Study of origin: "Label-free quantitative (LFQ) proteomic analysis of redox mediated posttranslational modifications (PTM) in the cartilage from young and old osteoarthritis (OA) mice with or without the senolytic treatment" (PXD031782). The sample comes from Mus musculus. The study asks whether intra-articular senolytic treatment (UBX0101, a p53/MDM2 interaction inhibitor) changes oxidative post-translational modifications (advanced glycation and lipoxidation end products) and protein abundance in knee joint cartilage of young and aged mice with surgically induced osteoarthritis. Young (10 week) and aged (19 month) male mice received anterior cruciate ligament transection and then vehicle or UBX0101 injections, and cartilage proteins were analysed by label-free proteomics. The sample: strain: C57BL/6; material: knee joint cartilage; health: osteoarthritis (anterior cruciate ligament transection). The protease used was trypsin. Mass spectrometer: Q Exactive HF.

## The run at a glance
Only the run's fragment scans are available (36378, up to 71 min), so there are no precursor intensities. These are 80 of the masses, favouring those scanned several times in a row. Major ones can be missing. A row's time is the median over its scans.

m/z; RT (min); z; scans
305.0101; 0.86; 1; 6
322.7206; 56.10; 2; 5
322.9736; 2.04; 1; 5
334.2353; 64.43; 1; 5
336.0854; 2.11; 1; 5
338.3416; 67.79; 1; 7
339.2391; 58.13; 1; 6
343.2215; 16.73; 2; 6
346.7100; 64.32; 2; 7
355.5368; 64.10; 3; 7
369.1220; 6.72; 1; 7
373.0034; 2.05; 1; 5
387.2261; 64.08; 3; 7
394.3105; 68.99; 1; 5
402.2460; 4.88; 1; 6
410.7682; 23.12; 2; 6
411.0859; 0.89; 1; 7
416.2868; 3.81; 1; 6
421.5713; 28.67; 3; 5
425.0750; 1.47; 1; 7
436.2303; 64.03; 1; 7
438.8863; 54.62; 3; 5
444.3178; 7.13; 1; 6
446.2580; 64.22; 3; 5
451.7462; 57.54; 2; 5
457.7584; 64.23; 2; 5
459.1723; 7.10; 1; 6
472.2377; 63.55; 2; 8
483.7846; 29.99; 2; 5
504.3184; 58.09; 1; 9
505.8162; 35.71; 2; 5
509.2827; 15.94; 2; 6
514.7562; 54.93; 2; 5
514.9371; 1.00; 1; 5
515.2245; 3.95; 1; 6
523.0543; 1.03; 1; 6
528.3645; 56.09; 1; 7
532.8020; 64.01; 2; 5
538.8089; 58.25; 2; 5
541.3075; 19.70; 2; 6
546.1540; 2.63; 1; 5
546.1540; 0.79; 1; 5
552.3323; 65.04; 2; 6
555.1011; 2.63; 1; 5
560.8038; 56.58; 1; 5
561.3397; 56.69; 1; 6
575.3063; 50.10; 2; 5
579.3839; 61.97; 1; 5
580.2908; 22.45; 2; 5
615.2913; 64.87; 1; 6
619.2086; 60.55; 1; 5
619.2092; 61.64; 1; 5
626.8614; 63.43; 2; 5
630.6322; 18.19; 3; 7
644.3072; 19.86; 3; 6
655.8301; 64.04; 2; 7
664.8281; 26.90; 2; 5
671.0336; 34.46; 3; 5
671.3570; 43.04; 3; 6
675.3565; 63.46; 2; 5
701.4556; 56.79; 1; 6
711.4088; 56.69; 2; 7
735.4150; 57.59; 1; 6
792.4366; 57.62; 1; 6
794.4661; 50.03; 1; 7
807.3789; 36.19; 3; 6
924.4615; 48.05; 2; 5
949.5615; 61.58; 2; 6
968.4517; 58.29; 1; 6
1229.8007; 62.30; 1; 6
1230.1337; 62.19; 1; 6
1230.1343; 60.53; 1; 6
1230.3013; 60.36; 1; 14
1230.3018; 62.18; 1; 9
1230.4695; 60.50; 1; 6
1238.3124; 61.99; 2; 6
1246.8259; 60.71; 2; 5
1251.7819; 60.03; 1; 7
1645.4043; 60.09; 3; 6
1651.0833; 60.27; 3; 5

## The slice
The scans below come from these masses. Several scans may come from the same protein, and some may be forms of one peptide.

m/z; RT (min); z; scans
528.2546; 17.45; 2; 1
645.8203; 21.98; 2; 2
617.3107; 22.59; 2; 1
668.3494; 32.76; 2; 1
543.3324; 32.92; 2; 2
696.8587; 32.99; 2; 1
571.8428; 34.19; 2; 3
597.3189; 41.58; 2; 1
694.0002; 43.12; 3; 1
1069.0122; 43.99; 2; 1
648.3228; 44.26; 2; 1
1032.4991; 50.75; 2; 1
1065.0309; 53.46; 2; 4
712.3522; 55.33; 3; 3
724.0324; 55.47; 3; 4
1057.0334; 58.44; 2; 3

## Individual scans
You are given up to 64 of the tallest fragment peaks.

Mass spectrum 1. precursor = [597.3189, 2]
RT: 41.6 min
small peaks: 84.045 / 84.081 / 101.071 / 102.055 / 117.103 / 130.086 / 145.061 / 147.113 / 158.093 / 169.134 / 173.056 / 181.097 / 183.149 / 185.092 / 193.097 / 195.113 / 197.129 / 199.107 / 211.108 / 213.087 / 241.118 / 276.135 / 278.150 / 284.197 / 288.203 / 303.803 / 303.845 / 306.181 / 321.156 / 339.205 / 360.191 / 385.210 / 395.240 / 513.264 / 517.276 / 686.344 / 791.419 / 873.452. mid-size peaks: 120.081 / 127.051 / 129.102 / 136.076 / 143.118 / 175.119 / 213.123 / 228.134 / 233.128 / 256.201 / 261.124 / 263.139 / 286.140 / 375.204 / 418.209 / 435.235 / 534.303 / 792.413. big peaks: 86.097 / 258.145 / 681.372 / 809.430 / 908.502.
Sequence: [+57.0215]-DIVQFVPYR
Estimated confidence: high
Ions assigned: 84.05 immonium Q-17, 86.10 immonium L/I, 101.07 immonium Q, 120.08 immonium F, 136.08 immonium Y, 145.06 a1, 158.09 y1-17, 169.13 internal-VP-28, 173.06 b1, 175.12 y1, 197.13 internal-VP, 228.13 internal-VQ, 233.13 internal-PY-28, 258.15 a2, 261.12 internal-PY, 276.14 internal-QF, 286.14 b2, 321.16 y2-17, 360.19 internal-VPY, 375.20 internal-VQF, 385.21 b3, 418.21 y3-17, 435.24 y3, 513.26 b4, 517.28 y4-17, 534.30 y4, 681.37 y5, 792.41 y6-17, 809.43 y6, 908.50 y7

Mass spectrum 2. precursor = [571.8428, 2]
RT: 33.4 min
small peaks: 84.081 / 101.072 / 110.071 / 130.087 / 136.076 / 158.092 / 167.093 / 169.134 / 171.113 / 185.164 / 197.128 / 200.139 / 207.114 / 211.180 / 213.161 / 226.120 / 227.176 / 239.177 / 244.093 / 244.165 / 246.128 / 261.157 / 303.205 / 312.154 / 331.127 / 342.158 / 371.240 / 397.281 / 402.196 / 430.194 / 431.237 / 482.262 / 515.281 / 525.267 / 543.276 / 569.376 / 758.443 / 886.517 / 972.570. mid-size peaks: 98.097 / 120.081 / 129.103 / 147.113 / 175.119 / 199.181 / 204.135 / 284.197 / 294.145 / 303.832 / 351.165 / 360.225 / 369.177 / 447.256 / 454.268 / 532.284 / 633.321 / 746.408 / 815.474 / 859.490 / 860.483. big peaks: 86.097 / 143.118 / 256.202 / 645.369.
Sequence: [+57.0215]-ILIIGESGVGK
Estimated confidence: high
Ions assigned: 84.08 immonium K-17, 86.10 immonium L/I, 129.10 y1-18, 130.09 y1-17, 143.12 a1, 147.11 y1, 171.11 b1, 199.18 internal-LI-28, 204.14 y2, 227.18 internal-LI, 256.20 a2, 284.20 b2, 303.21 y3, 331.13 internal-GESG, 360.23 y4, 397.28 b3, 447.26 y5, 633.32 y7, 746.41 y8, 859.49 y9, 972.57 y10

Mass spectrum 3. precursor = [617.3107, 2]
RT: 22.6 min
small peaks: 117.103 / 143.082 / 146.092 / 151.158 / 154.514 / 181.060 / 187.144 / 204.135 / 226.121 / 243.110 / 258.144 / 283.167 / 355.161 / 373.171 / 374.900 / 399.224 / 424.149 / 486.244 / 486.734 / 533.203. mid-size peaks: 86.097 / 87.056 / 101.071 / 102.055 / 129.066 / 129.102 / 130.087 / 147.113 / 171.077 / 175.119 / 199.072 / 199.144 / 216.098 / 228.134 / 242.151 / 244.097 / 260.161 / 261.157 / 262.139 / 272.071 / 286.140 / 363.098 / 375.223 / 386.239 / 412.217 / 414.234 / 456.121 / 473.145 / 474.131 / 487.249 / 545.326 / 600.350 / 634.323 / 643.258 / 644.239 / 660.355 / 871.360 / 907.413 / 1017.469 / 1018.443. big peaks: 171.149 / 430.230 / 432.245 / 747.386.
Sequence: VVQC[+57.0215]SDLGLDK
Estimated confidence: very high
Ions assigned: 86.10 immonium L/I, 101.07 immonium Q, 129.10 y1-18, 130.09 y1-17, 147.11 y1, 171.15 a2, 199.14 b2, 228.13 internal-VQ, 262.14 y2, 286.14 internal-DLG, 363.10 internal-C[+57.0215]SD, 373.17 internal-SDLG, 375.22 y3, 399.22 internal-DLGL, 414.23 y4-18, 432.25 y4, 545.33 y5, 660.36 y6, 747.39 y7, 907.41 y8, 1017.47 y9-18, 1018.44 y9-17

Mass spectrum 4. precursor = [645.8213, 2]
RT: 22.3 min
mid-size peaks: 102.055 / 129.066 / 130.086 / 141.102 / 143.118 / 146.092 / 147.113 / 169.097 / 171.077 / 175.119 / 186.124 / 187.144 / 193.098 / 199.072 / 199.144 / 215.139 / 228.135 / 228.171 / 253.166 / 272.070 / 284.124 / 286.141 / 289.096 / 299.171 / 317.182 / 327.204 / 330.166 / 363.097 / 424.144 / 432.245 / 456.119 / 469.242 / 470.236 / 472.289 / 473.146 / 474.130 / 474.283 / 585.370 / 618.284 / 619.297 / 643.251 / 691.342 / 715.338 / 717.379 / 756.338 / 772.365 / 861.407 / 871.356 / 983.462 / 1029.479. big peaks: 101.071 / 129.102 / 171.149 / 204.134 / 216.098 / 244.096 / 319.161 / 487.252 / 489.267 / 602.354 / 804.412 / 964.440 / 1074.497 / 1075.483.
Against scan 3, this peptide measures about 57.02 Da heavier. The peaks in common include that scan's b2 and y1. Moved by the same mass: scan 3's y2 to 319.16, y3 to 432.25, y4 to 489.27, y5 to 602.35, y6 to 717.38.
Sequence: VVQC[+57.0215]SDLGLD[+57.0215]K
Estimated confidence: moderate
Ions assigned: 101.07 immonium Q, 129.10 y1-18, 130.09 y1-17, 147.11 y1, 171.15 a2, 199.14 b2, 228.14 internal-VQ, 286.14 internal-LD[+57.0215], 289.10 internal-QC[+57.0215], 319.16 y2, 327.20 b3, 363.10 internal-C[+57.0215]SD, 432.25 y3, 489.27 y4, 602.35 y5, 717.38 y6, 804.41 y7, 964.44 y8, 1074.50 y9-18, 1075.48 y9-17

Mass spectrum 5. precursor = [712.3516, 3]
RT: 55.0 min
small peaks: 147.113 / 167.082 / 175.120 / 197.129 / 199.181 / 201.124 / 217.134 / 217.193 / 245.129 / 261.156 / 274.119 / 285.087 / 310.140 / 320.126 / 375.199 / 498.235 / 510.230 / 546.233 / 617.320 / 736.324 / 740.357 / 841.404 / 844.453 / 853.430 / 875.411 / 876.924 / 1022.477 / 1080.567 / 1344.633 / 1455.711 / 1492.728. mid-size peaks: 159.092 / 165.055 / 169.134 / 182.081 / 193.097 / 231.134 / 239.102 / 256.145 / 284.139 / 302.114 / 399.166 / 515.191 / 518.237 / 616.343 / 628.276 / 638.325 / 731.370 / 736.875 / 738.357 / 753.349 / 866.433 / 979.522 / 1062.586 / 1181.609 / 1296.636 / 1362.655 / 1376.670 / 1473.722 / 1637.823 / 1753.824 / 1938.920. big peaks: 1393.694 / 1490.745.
Sequence: VPWDFPPDTTLLDLQNNK + a sodium ion in place of a proton (+21.982 Da) (site open)
Estimated confidence: high
Ions assigned: 147.11 y1, 159.09 immonium W, 169.13 a2, 197.13 b2, 217.13 internal-FP-28, 245.13 internal-FP, 256.15 internal-PW-28, 261.16 y2, 274.12 internal-WD-28, 284.14 internal-PW, 302.11 internal-WD, 310.14 internal-PPD, 375.20 y3, 399.17 internal-PWD, 498.24 b4, 546.23 internal-PWDF, 616.34 y5, 736.32 y6-17, 736.88 y13-18(2+), 753.35 y6, 866.43 y7, 876.92 y15(2+), 979.52 y8, 1080.57 y9, 1181.61 y10, 1296.64 y11, 1376.67 y12-17, 1393.69 y12, 1473.72 y13-17, 1490.75 y13, 1637.82 y14, 1938.92 y16

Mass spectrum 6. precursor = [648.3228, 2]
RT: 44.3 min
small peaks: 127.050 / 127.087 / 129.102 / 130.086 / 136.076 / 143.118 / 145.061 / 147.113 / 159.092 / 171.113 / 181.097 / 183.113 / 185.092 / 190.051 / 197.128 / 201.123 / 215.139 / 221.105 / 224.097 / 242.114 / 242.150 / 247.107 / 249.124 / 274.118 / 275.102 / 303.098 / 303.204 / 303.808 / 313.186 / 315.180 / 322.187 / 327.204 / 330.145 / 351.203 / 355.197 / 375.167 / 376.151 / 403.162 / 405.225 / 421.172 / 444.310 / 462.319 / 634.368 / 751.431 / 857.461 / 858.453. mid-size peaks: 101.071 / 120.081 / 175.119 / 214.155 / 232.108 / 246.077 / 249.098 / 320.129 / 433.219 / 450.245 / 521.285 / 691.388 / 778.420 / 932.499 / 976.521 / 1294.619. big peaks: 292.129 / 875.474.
Sequence: [+57.0215]-DFTPSGIAGAFR
Estimated confidence: moderate
Ions assigned: 120.08 immonium F, 143.12 internal-GI-28, 145.06 a1, 171.11 internal-GI, 175.12 y1, 185.09 internal-PS, 242.11 internal-PSG, 242.15 internal-GIA, 249.12 internal-FT, 292.13 a2, 313.19 internal-IAGA, 322.19 y2, 355.20 internal-PSGI, 403.16 b3-18, 421.17 b3, 433.22 y4-17, 450.25 y4, 521.29 y5, 634.37 y6, 691.39 y7, 778.42 y8, 857.46 y9-18, 858.45 y9-17, 875.47 y9, 976.52 y10

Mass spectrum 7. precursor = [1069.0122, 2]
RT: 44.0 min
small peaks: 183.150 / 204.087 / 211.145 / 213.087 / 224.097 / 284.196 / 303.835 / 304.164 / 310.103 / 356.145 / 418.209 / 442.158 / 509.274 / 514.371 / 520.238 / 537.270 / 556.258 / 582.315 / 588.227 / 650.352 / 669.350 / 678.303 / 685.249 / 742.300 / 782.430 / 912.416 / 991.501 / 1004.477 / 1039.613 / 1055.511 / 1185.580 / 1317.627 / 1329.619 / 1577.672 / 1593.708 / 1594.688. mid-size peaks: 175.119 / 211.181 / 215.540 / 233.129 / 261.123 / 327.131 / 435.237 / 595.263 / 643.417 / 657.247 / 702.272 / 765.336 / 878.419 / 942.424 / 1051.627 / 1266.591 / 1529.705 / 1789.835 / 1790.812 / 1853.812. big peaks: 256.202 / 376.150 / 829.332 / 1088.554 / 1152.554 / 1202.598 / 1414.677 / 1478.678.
Sequence: GIIPYDPDNPLISM[+15.9949]C[+57.0215]PYR
Estimated confidence: very high
Ions assigned: 175.12 y1, 256.20 a3, 284.20 b3, 327.13 internal-PDN, 376.15 internal-PYD, 418.21 y3-17, 435.24 y3, 442.16 internal-DPDN, 537.27 internal-PDNPL, 588.23 internal-PYDPD, 595.26 y4, 650.35 internal-PDNPLI, 678.30 y5-64, 702.27 internal-PYDPDN, 742.30 y5, 765.34 y6-64, 829.33 y6, 878.42 y7-64, 942.42 y7, 991.50 y8-64, 1055.51 y8, 1088.55 y9-64, 1152.55 y9, 1202.60 y10-64, 1266.59 y10, 1317.63 y11-64, 1414.68 y12-64, 1478.68 y12, 1529.71 y13-64, 1593.71 y13, 1853.81 y15

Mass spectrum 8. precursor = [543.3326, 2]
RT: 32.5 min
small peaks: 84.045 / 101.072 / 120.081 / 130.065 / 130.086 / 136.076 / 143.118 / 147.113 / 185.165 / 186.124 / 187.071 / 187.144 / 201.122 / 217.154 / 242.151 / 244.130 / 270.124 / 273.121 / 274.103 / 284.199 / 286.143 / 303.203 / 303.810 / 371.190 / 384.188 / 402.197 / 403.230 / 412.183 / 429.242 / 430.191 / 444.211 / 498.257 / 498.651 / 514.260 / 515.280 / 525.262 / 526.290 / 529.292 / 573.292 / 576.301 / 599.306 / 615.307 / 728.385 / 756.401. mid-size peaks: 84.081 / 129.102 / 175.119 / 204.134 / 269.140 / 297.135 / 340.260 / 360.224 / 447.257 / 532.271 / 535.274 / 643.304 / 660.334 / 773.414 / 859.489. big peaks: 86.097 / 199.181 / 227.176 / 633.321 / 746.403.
Relative to scan 2, this peptide measures about 57.02 Da lighter. Recurring here: that scan's y1, y2, y3, y4, y5, y7, y8 and y9. Moved by the same mass: that scan's b2 to 227.18, b3 to 340.26.
Sequence: ILIIGESGVGK
Estimated confidence: very high
Ions assigned: 84.05 immonium E-18, 84.08 immonium K-17, 86.10 immonium L/I, 129.10 y1-18, 130.09 y1-17, 147.11 y1, 186.12 y2-18, 187.07 internal-GE, 199.18 a2, 204.13 y2, 227.18 b2, 244.13 internal-SGV, 274.10 internal-GES, 284.20 internal-IIG, 303.20 y3, 340.26 b3, 360.22 y4, 429.24 y5-18, 447.26 y5, 576.30 y6, 615.31 y7-18, 633.32 y7, 746.40 y8, 859.49 y9
Likely interfering peptide: QWLQEIDR [z=2] - 175.12 y1, 403.23 y3, 532.27 y4, 660.33 y5, 773.41 y6

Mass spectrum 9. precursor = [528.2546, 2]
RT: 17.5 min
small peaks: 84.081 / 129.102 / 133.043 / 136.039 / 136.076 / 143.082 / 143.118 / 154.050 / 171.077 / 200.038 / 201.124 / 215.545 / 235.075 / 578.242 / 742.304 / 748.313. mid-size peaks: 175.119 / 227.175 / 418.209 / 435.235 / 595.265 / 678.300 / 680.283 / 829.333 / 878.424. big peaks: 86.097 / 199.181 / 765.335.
Relative to scan 7, this peptide measures about 1081.52 Da lighter. Shared peaks include that scan's y1, y3, y4, y5 and y6.
Sequence: LISM[+15.9949]C[+57.0215]PYR
Estimated confidence: very high
Ions assigned: 86.10 immonium L/I, 133.04 immonium C(cam), 136.08 immonium Y, 175.12 y1, 199.18 a2, 201.12 internal-IS, 227.18 b2, 235.08 internal-SM[+15.9949], 418.21 y3-17, 435.24 y3, 578.24 y4-17, 595.27 y4, 678.30 y5-64, 742.30 y5, 765.34 y6-64, 829.33 y6, 878.42 y7-64

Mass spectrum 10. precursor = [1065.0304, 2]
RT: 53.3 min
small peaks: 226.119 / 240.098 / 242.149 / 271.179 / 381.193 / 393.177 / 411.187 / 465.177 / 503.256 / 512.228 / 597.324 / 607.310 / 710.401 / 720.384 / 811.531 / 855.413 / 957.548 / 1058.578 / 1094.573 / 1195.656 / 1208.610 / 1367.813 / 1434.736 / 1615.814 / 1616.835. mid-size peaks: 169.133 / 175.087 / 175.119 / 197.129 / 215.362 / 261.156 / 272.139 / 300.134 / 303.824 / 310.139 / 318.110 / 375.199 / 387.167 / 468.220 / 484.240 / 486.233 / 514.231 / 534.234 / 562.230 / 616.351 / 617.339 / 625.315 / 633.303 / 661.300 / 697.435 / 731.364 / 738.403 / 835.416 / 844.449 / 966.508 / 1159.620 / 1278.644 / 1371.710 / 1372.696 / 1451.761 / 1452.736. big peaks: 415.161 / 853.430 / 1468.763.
Relative to scan 5, the neutral mass is about 5.99 Da lighter. Shared peaks include that scan's b2, y2, y3 and y5.
Sequence: VPW[+15.9949]DFPPDTTLLDLQNNK
Estimated confidence: moderate
Ions assigned: 169.13 a2, 197.13 b2, 261.16 y2, 310.14 internal-PPD, 375.20 y3, 381.19 b3-18, 411.19 internal-PPDT, 415.16 internal-PW[+15.9949]D, 465.18 internal-W[+15.9949]DF, 486.23 y4-17, 503.26 y4, 514.23 b4, 562.23 internal-PW[+15.9949]DF, 616.35 y5, 625.32 internal-PPDTTL, 633.30 a5, 661.30 b5, 731.36 y6, 844.45 y7, 855.41 b7, 957.55 y8, 1058.58 y9, 1159.62 y10, 1371.71 y12, 1451.76 y13-17, 1468.76 y13, 1615.81 y14

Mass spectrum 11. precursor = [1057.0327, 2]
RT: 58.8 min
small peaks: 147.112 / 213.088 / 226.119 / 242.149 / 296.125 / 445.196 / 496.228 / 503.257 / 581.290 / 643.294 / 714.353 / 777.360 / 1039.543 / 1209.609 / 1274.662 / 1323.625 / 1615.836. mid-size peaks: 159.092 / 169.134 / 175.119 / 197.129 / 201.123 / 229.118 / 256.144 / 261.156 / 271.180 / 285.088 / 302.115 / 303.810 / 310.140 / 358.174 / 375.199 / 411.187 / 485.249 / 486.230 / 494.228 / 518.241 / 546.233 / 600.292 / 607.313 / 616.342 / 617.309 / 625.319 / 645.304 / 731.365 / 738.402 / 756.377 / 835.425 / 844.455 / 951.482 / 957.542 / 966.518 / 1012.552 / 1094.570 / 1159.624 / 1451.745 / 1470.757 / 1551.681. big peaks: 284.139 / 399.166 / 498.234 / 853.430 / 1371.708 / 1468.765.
Compared with scan 5, the neutral mass is about 21.98 Da lighter. Recurring here: scan 5's b2, b4, y1, y2, y3 and y5. Shifted by that mass: scan 5's y6 to 731.37, y7 to 844.46, y8 to 957.54, y10 to 1159.62, y11 to 1274.66.
Sequence: VPWDFPPDTTLLDLQNNK
Estimated confidence: very high
Ions assigned: 147.11 y1, 159.09 immonium W, 169.13 a2, 197.13 b2, 201.12 internal-LD-28, 213.09 internal-PD, 229.12 internal-LD, 242.15 internal-LQ, 256.14 internal-PW-28, 261.16 y2, 284.14 internal-PW, 302.12 internal-WD, 310.14 internal-PPD, 358.17 y3-17, 375.20 y3, 399.17 internal-PWD, 411.19 internal-PPDT, 485.25 y4-18, 486.23 y4-17, 498.23 b4, 503.26 y4, 546.23 internal-PWDF, 616.34 y5, 617.31 a5, 625.32 internal-PPDTTL, 645.30 b5, 731.37 y6, 844.46 y7, 957.54 y8, 1159.62 y10, 1274.66 y11, 1371.71 y12, 1451.75 y13-17, 1468.77 y13, 1615.84 y14

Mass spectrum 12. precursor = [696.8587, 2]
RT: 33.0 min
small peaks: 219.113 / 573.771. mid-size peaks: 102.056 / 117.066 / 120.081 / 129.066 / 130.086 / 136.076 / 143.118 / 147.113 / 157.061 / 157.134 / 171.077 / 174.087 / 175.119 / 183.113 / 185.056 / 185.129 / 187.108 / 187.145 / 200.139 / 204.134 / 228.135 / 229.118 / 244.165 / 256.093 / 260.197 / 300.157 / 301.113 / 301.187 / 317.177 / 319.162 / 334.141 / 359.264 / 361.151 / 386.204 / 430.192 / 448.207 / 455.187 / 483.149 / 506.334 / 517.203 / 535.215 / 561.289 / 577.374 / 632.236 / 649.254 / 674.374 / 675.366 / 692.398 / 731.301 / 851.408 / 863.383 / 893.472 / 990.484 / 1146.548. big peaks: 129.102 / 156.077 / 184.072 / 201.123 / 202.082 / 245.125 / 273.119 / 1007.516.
Sequence: [+57.0215]-SGALNSNDAFVLK
Estimated confidence: moderate
Ions assigned: 117.07 a1, 120.08 immonium F, 129.07 internal-GA, 129.10 y1-18, 130.09 y1-17, 147.11 y1, 157.13 internal-AL-28, 174.09 a2, 184.07 b2-18, 185.13 internal-AL, 200.14 internal-LN-28, 202.08 b2, 219.11 internal-AF, 228.14 internal-LN, 245.13 a3, 260.20 y2, 273.12 b3, 301.11 internal-NDA, 334.14 internal-DAF, 359.26 y3, 386.20 b4, 506.33 y4, 577.37 y5, 675.37 y6-17, 692.40 y6, 893.47 y8, 990.48 y9-17, 1007.52 y9

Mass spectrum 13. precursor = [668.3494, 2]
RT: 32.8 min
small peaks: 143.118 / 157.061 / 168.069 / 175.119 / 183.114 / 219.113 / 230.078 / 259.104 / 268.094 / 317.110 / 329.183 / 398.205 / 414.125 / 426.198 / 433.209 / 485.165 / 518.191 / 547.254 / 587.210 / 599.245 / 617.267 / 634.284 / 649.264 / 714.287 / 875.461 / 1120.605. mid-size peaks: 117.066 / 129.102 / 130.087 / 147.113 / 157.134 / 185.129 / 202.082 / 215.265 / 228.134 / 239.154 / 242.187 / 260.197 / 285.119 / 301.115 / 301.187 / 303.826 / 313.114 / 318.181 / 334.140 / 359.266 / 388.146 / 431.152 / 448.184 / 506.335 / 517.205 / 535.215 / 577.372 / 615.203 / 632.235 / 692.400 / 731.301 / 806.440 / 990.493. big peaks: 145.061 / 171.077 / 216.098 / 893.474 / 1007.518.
Sequence: SGALNSNDAFVLK
Estimated confidence: very high
Ions assigned: 117.07 a2, 129.10 y1-18, 130.09 y1-17, 145.06 b2, 147.11 y1, 157.13 internal-AL-28, 185.13 internal-AL, 202.08 internal-NS, 216.10 b3, 219.11 internal-AF, 228.13 internal-LN, 230.08 internal-ND, 242.19 y2-18, 260.20 y2, 301.12 internal-NDA, 301.19 a4, 317.11 internal-SND, 318.18 internal-AFV, 329.18 b4, 334.14 internal-DAF, 359.27 y3, 388.15 internal-SNDA, 426.20 b5-17, 431.15 internal-NSND, 433.21 internal-DAFV, 448.18 internal-NDAF, 506.34 y4, 577.37 y5, 692.40 y6, 806.44 y7, 875.46 y8-18, 893.47 y8, 990.49 y9-17, 1007.52 y9, 1120.61 y10

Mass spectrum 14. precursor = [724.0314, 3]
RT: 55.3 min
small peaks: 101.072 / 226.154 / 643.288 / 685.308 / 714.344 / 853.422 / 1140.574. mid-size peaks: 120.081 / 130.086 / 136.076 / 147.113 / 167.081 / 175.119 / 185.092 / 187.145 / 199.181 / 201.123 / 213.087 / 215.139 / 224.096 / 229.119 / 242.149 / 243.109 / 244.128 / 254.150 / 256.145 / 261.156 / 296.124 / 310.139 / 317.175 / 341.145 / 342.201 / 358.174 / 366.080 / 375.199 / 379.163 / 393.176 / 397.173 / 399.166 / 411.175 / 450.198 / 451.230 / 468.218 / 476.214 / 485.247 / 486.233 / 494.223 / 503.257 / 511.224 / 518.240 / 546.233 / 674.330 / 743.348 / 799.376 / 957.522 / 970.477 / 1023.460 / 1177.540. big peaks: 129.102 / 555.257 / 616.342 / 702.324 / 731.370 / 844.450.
Compared with scan 11, the neutral mass is about 57.02 Da heavier. Recurring here: that scan's y1, y2, y3, y4, y5, y6 and y7. Moved by the same mass: that scan's b2 to 254.15, b4 to 555.26, b5 to 702.32.
Sequence: [+57.0215]-VPWDFPPDTTLLDLQNNK
Estimated confidence: moderate
Ions assigned: 101.07 immonium Q, 120.08 immonium F, 129.10 a1, 130.09 y1-17, 147.11 y1, 185.09 internal-PD-28, 187.15 internal-TL-28, 201.12 internal-LD-28, 213.09 internal-PD, 215.14 internal-TL, 226.15 a2, 229.12 internal-LD, 242.15 internal-LQ, 243.11 internal-QN, 244.13 y2-17, 254.15 b2, 261.16 y2, 310.14 internal-PPD, 342.20 internal-LLD, 358.17 y3-17, 375.20 y3, 399.17 internal-PWD, 485.25 y4-18, 486.23 y4-17, 503.26 y4, 546.23 internal-PWDF, 555.26 b4, 616.34 y5, 643.29 internal-PWDFP, 674.33 a5, 702.32 b5, 714.34 y6-17, 731.37 y6, 799.38 b6, 844.45 y7

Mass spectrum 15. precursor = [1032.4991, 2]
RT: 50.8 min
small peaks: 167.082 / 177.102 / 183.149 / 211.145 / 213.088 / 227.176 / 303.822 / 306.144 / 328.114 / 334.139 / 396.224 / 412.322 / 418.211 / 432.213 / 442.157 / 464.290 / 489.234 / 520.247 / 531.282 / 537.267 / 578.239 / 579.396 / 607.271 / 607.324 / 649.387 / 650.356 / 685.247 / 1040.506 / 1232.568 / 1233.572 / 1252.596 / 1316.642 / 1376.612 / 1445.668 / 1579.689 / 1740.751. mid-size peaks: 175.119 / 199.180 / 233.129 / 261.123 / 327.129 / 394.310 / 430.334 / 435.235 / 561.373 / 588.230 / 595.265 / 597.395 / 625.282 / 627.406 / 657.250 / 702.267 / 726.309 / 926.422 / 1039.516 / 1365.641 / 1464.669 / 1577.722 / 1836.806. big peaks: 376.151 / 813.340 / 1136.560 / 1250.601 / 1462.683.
Against scan 7, the neutral mass is about 73.03 Da lighter. Shared peaks include scan 7's y1, y3 and y4.
Sequence: IIPYDPDNPLISMC[+57.0215]PYR
Estimated confidence: very high
Ions assigned: 175.12 y1, 183.15 internal-IP-28, 199.18 a2, 211.15 internal-IP, 213.09 internal-DP, 227.18 b2, 233.13 internal-PY-28, 261.12 internal-PY, 327.13 internal-PDN, 328.11 internal-DPD, 376.15 internal-PYD, 418.21 y3-17, 435.24 y3, 442.16 internal-DPDN, 489.23 internal-IPYD, 537.27 internal-PDNPL, 578.24 y4-17, 588.23 internal-PYDPD, 595.27 y4, 650.36 internal-PDNPLI, 726.31 y5, 813.34 y6, 926.42 y7, 1039.52 y8, 1136.56 y9, 1233.57 y10-17, 1250.60 y10, 1365.64 y11, 1445.67 y12-17, 1462.68 y12, 1577.72 y13

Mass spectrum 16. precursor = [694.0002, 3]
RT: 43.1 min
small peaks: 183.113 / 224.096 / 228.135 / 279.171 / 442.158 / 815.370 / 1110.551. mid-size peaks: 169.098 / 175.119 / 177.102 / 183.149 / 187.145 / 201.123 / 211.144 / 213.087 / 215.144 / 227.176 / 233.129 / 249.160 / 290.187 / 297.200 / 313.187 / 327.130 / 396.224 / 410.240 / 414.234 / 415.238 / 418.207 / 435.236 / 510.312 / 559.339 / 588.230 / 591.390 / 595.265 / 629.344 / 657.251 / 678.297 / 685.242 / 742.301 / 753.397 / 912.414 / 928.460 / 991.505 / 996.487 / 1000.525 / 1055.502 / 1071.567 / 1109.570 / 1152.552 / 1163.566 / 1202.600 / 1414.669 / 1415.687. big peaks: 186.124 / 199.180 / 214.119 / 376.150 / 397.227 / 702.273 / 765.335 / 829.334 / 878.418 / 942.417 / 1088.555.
Relative to scan 15, this peptide measures about 16.00 Da heavier. The peaks in common include scan 15's b2, y1, y3 and y4. Moved by the same mass: scan 15's y5 to 742.30, y6 to 829.33, y7 to 942.42, y8 to 1055.50, y9 to 1152.55.
Sequence: IIPYDPDNPLISM[+15.9949]C[+57.0215]PYR
Estimated confidence: very high
Ions assigned: 175.12 y1, 199.18 a2, 227.18 b2, 327.13 internal-PDN, 376.15 internal-PYD, 418.21 y3-17, 435.24 y3, 442.16 internal-DPDN, 588.23 internal-PYDPD, 595.27 y4, 702.27 internal-PYDPDN, 742.30 y5, 765.34 y6-64, 829.33 y6, 878.42 y7-64, 942.42 y7, 991.51 y8-64, 1055.50 y8, 1088.56 y9-64, 1152.55 y9, 1202.60 y10-64

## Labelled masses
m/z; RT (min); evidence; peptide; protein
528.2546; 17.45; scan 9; LISM[+15.9949]C[+57.0215]PYR; Dcn
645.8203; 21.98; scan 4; VVQC[+57.0215]SDLGLD[+57.0215]K (uncertain); Dcn, if the peptide is right
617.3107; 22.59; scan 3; VVQC[+57.0215]SDLGLDK; Dcn
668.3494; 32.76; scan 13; SGALNSNDAFVLK; Gsn
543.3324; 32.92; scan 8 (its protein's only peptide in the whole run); ILIIGESGVGK; Rab18 (rests on one peptide)
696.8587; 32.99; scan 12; [+57.0215]-SGALNSNDAFVLK (uncertain); Gsn, if the peptide is right
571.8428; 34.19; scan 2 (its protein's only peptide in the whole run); [+57.0215]-ILIIGESGVGK; Rab18 (rests on one peptide)
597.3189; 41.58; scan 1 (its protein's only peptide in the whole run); [+57.0215]-DIVQFVPYR; Cpne1 (rests on one peptide)
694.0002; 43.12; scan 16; IIPYDPDNPLISM[+15.9949]C[+57.0215]PYR; Dcn
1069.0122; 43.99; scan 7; GIIPYDPDNPLISM[+15.9949]C[+57.0215]PYR; Dcn
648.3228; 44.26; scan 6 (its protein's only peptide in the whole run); [+57.0215]-DFTPSGIAGAFR (uncertain); Atp5mf, if the peptide is right (rests on one peptide)
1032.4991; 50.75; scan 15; IIPYDPDNPLISMC[+57.0215]PYR; Dcn
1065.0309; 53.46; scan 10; VPW[+15.9949]DFPPDTTLLDLQNNK (uncertain); Dcn, if the peptide is right
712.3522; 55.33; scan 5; VPWDFPPDTTLLDLQNNK + a sodium ion in place of a proton (+21.982 Da) (site open); Dcn
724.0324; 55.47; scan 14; [+57.0215]-VPWDFPPDTTLLDLQNNK (uncertain); Dcn, if the peptide is right
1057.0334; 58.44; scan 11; VPWDFPPDTTLLDLQNNK; Dcn

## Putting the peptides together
- Scans 3, 5, 7, 9, 11, 15 and 16: 5 peptides of Decorin (Dcn, P28654). These scans cover residues 35-52 and 59-87 of its 354 residues. Scans 4, 10 and 14 may belong here too.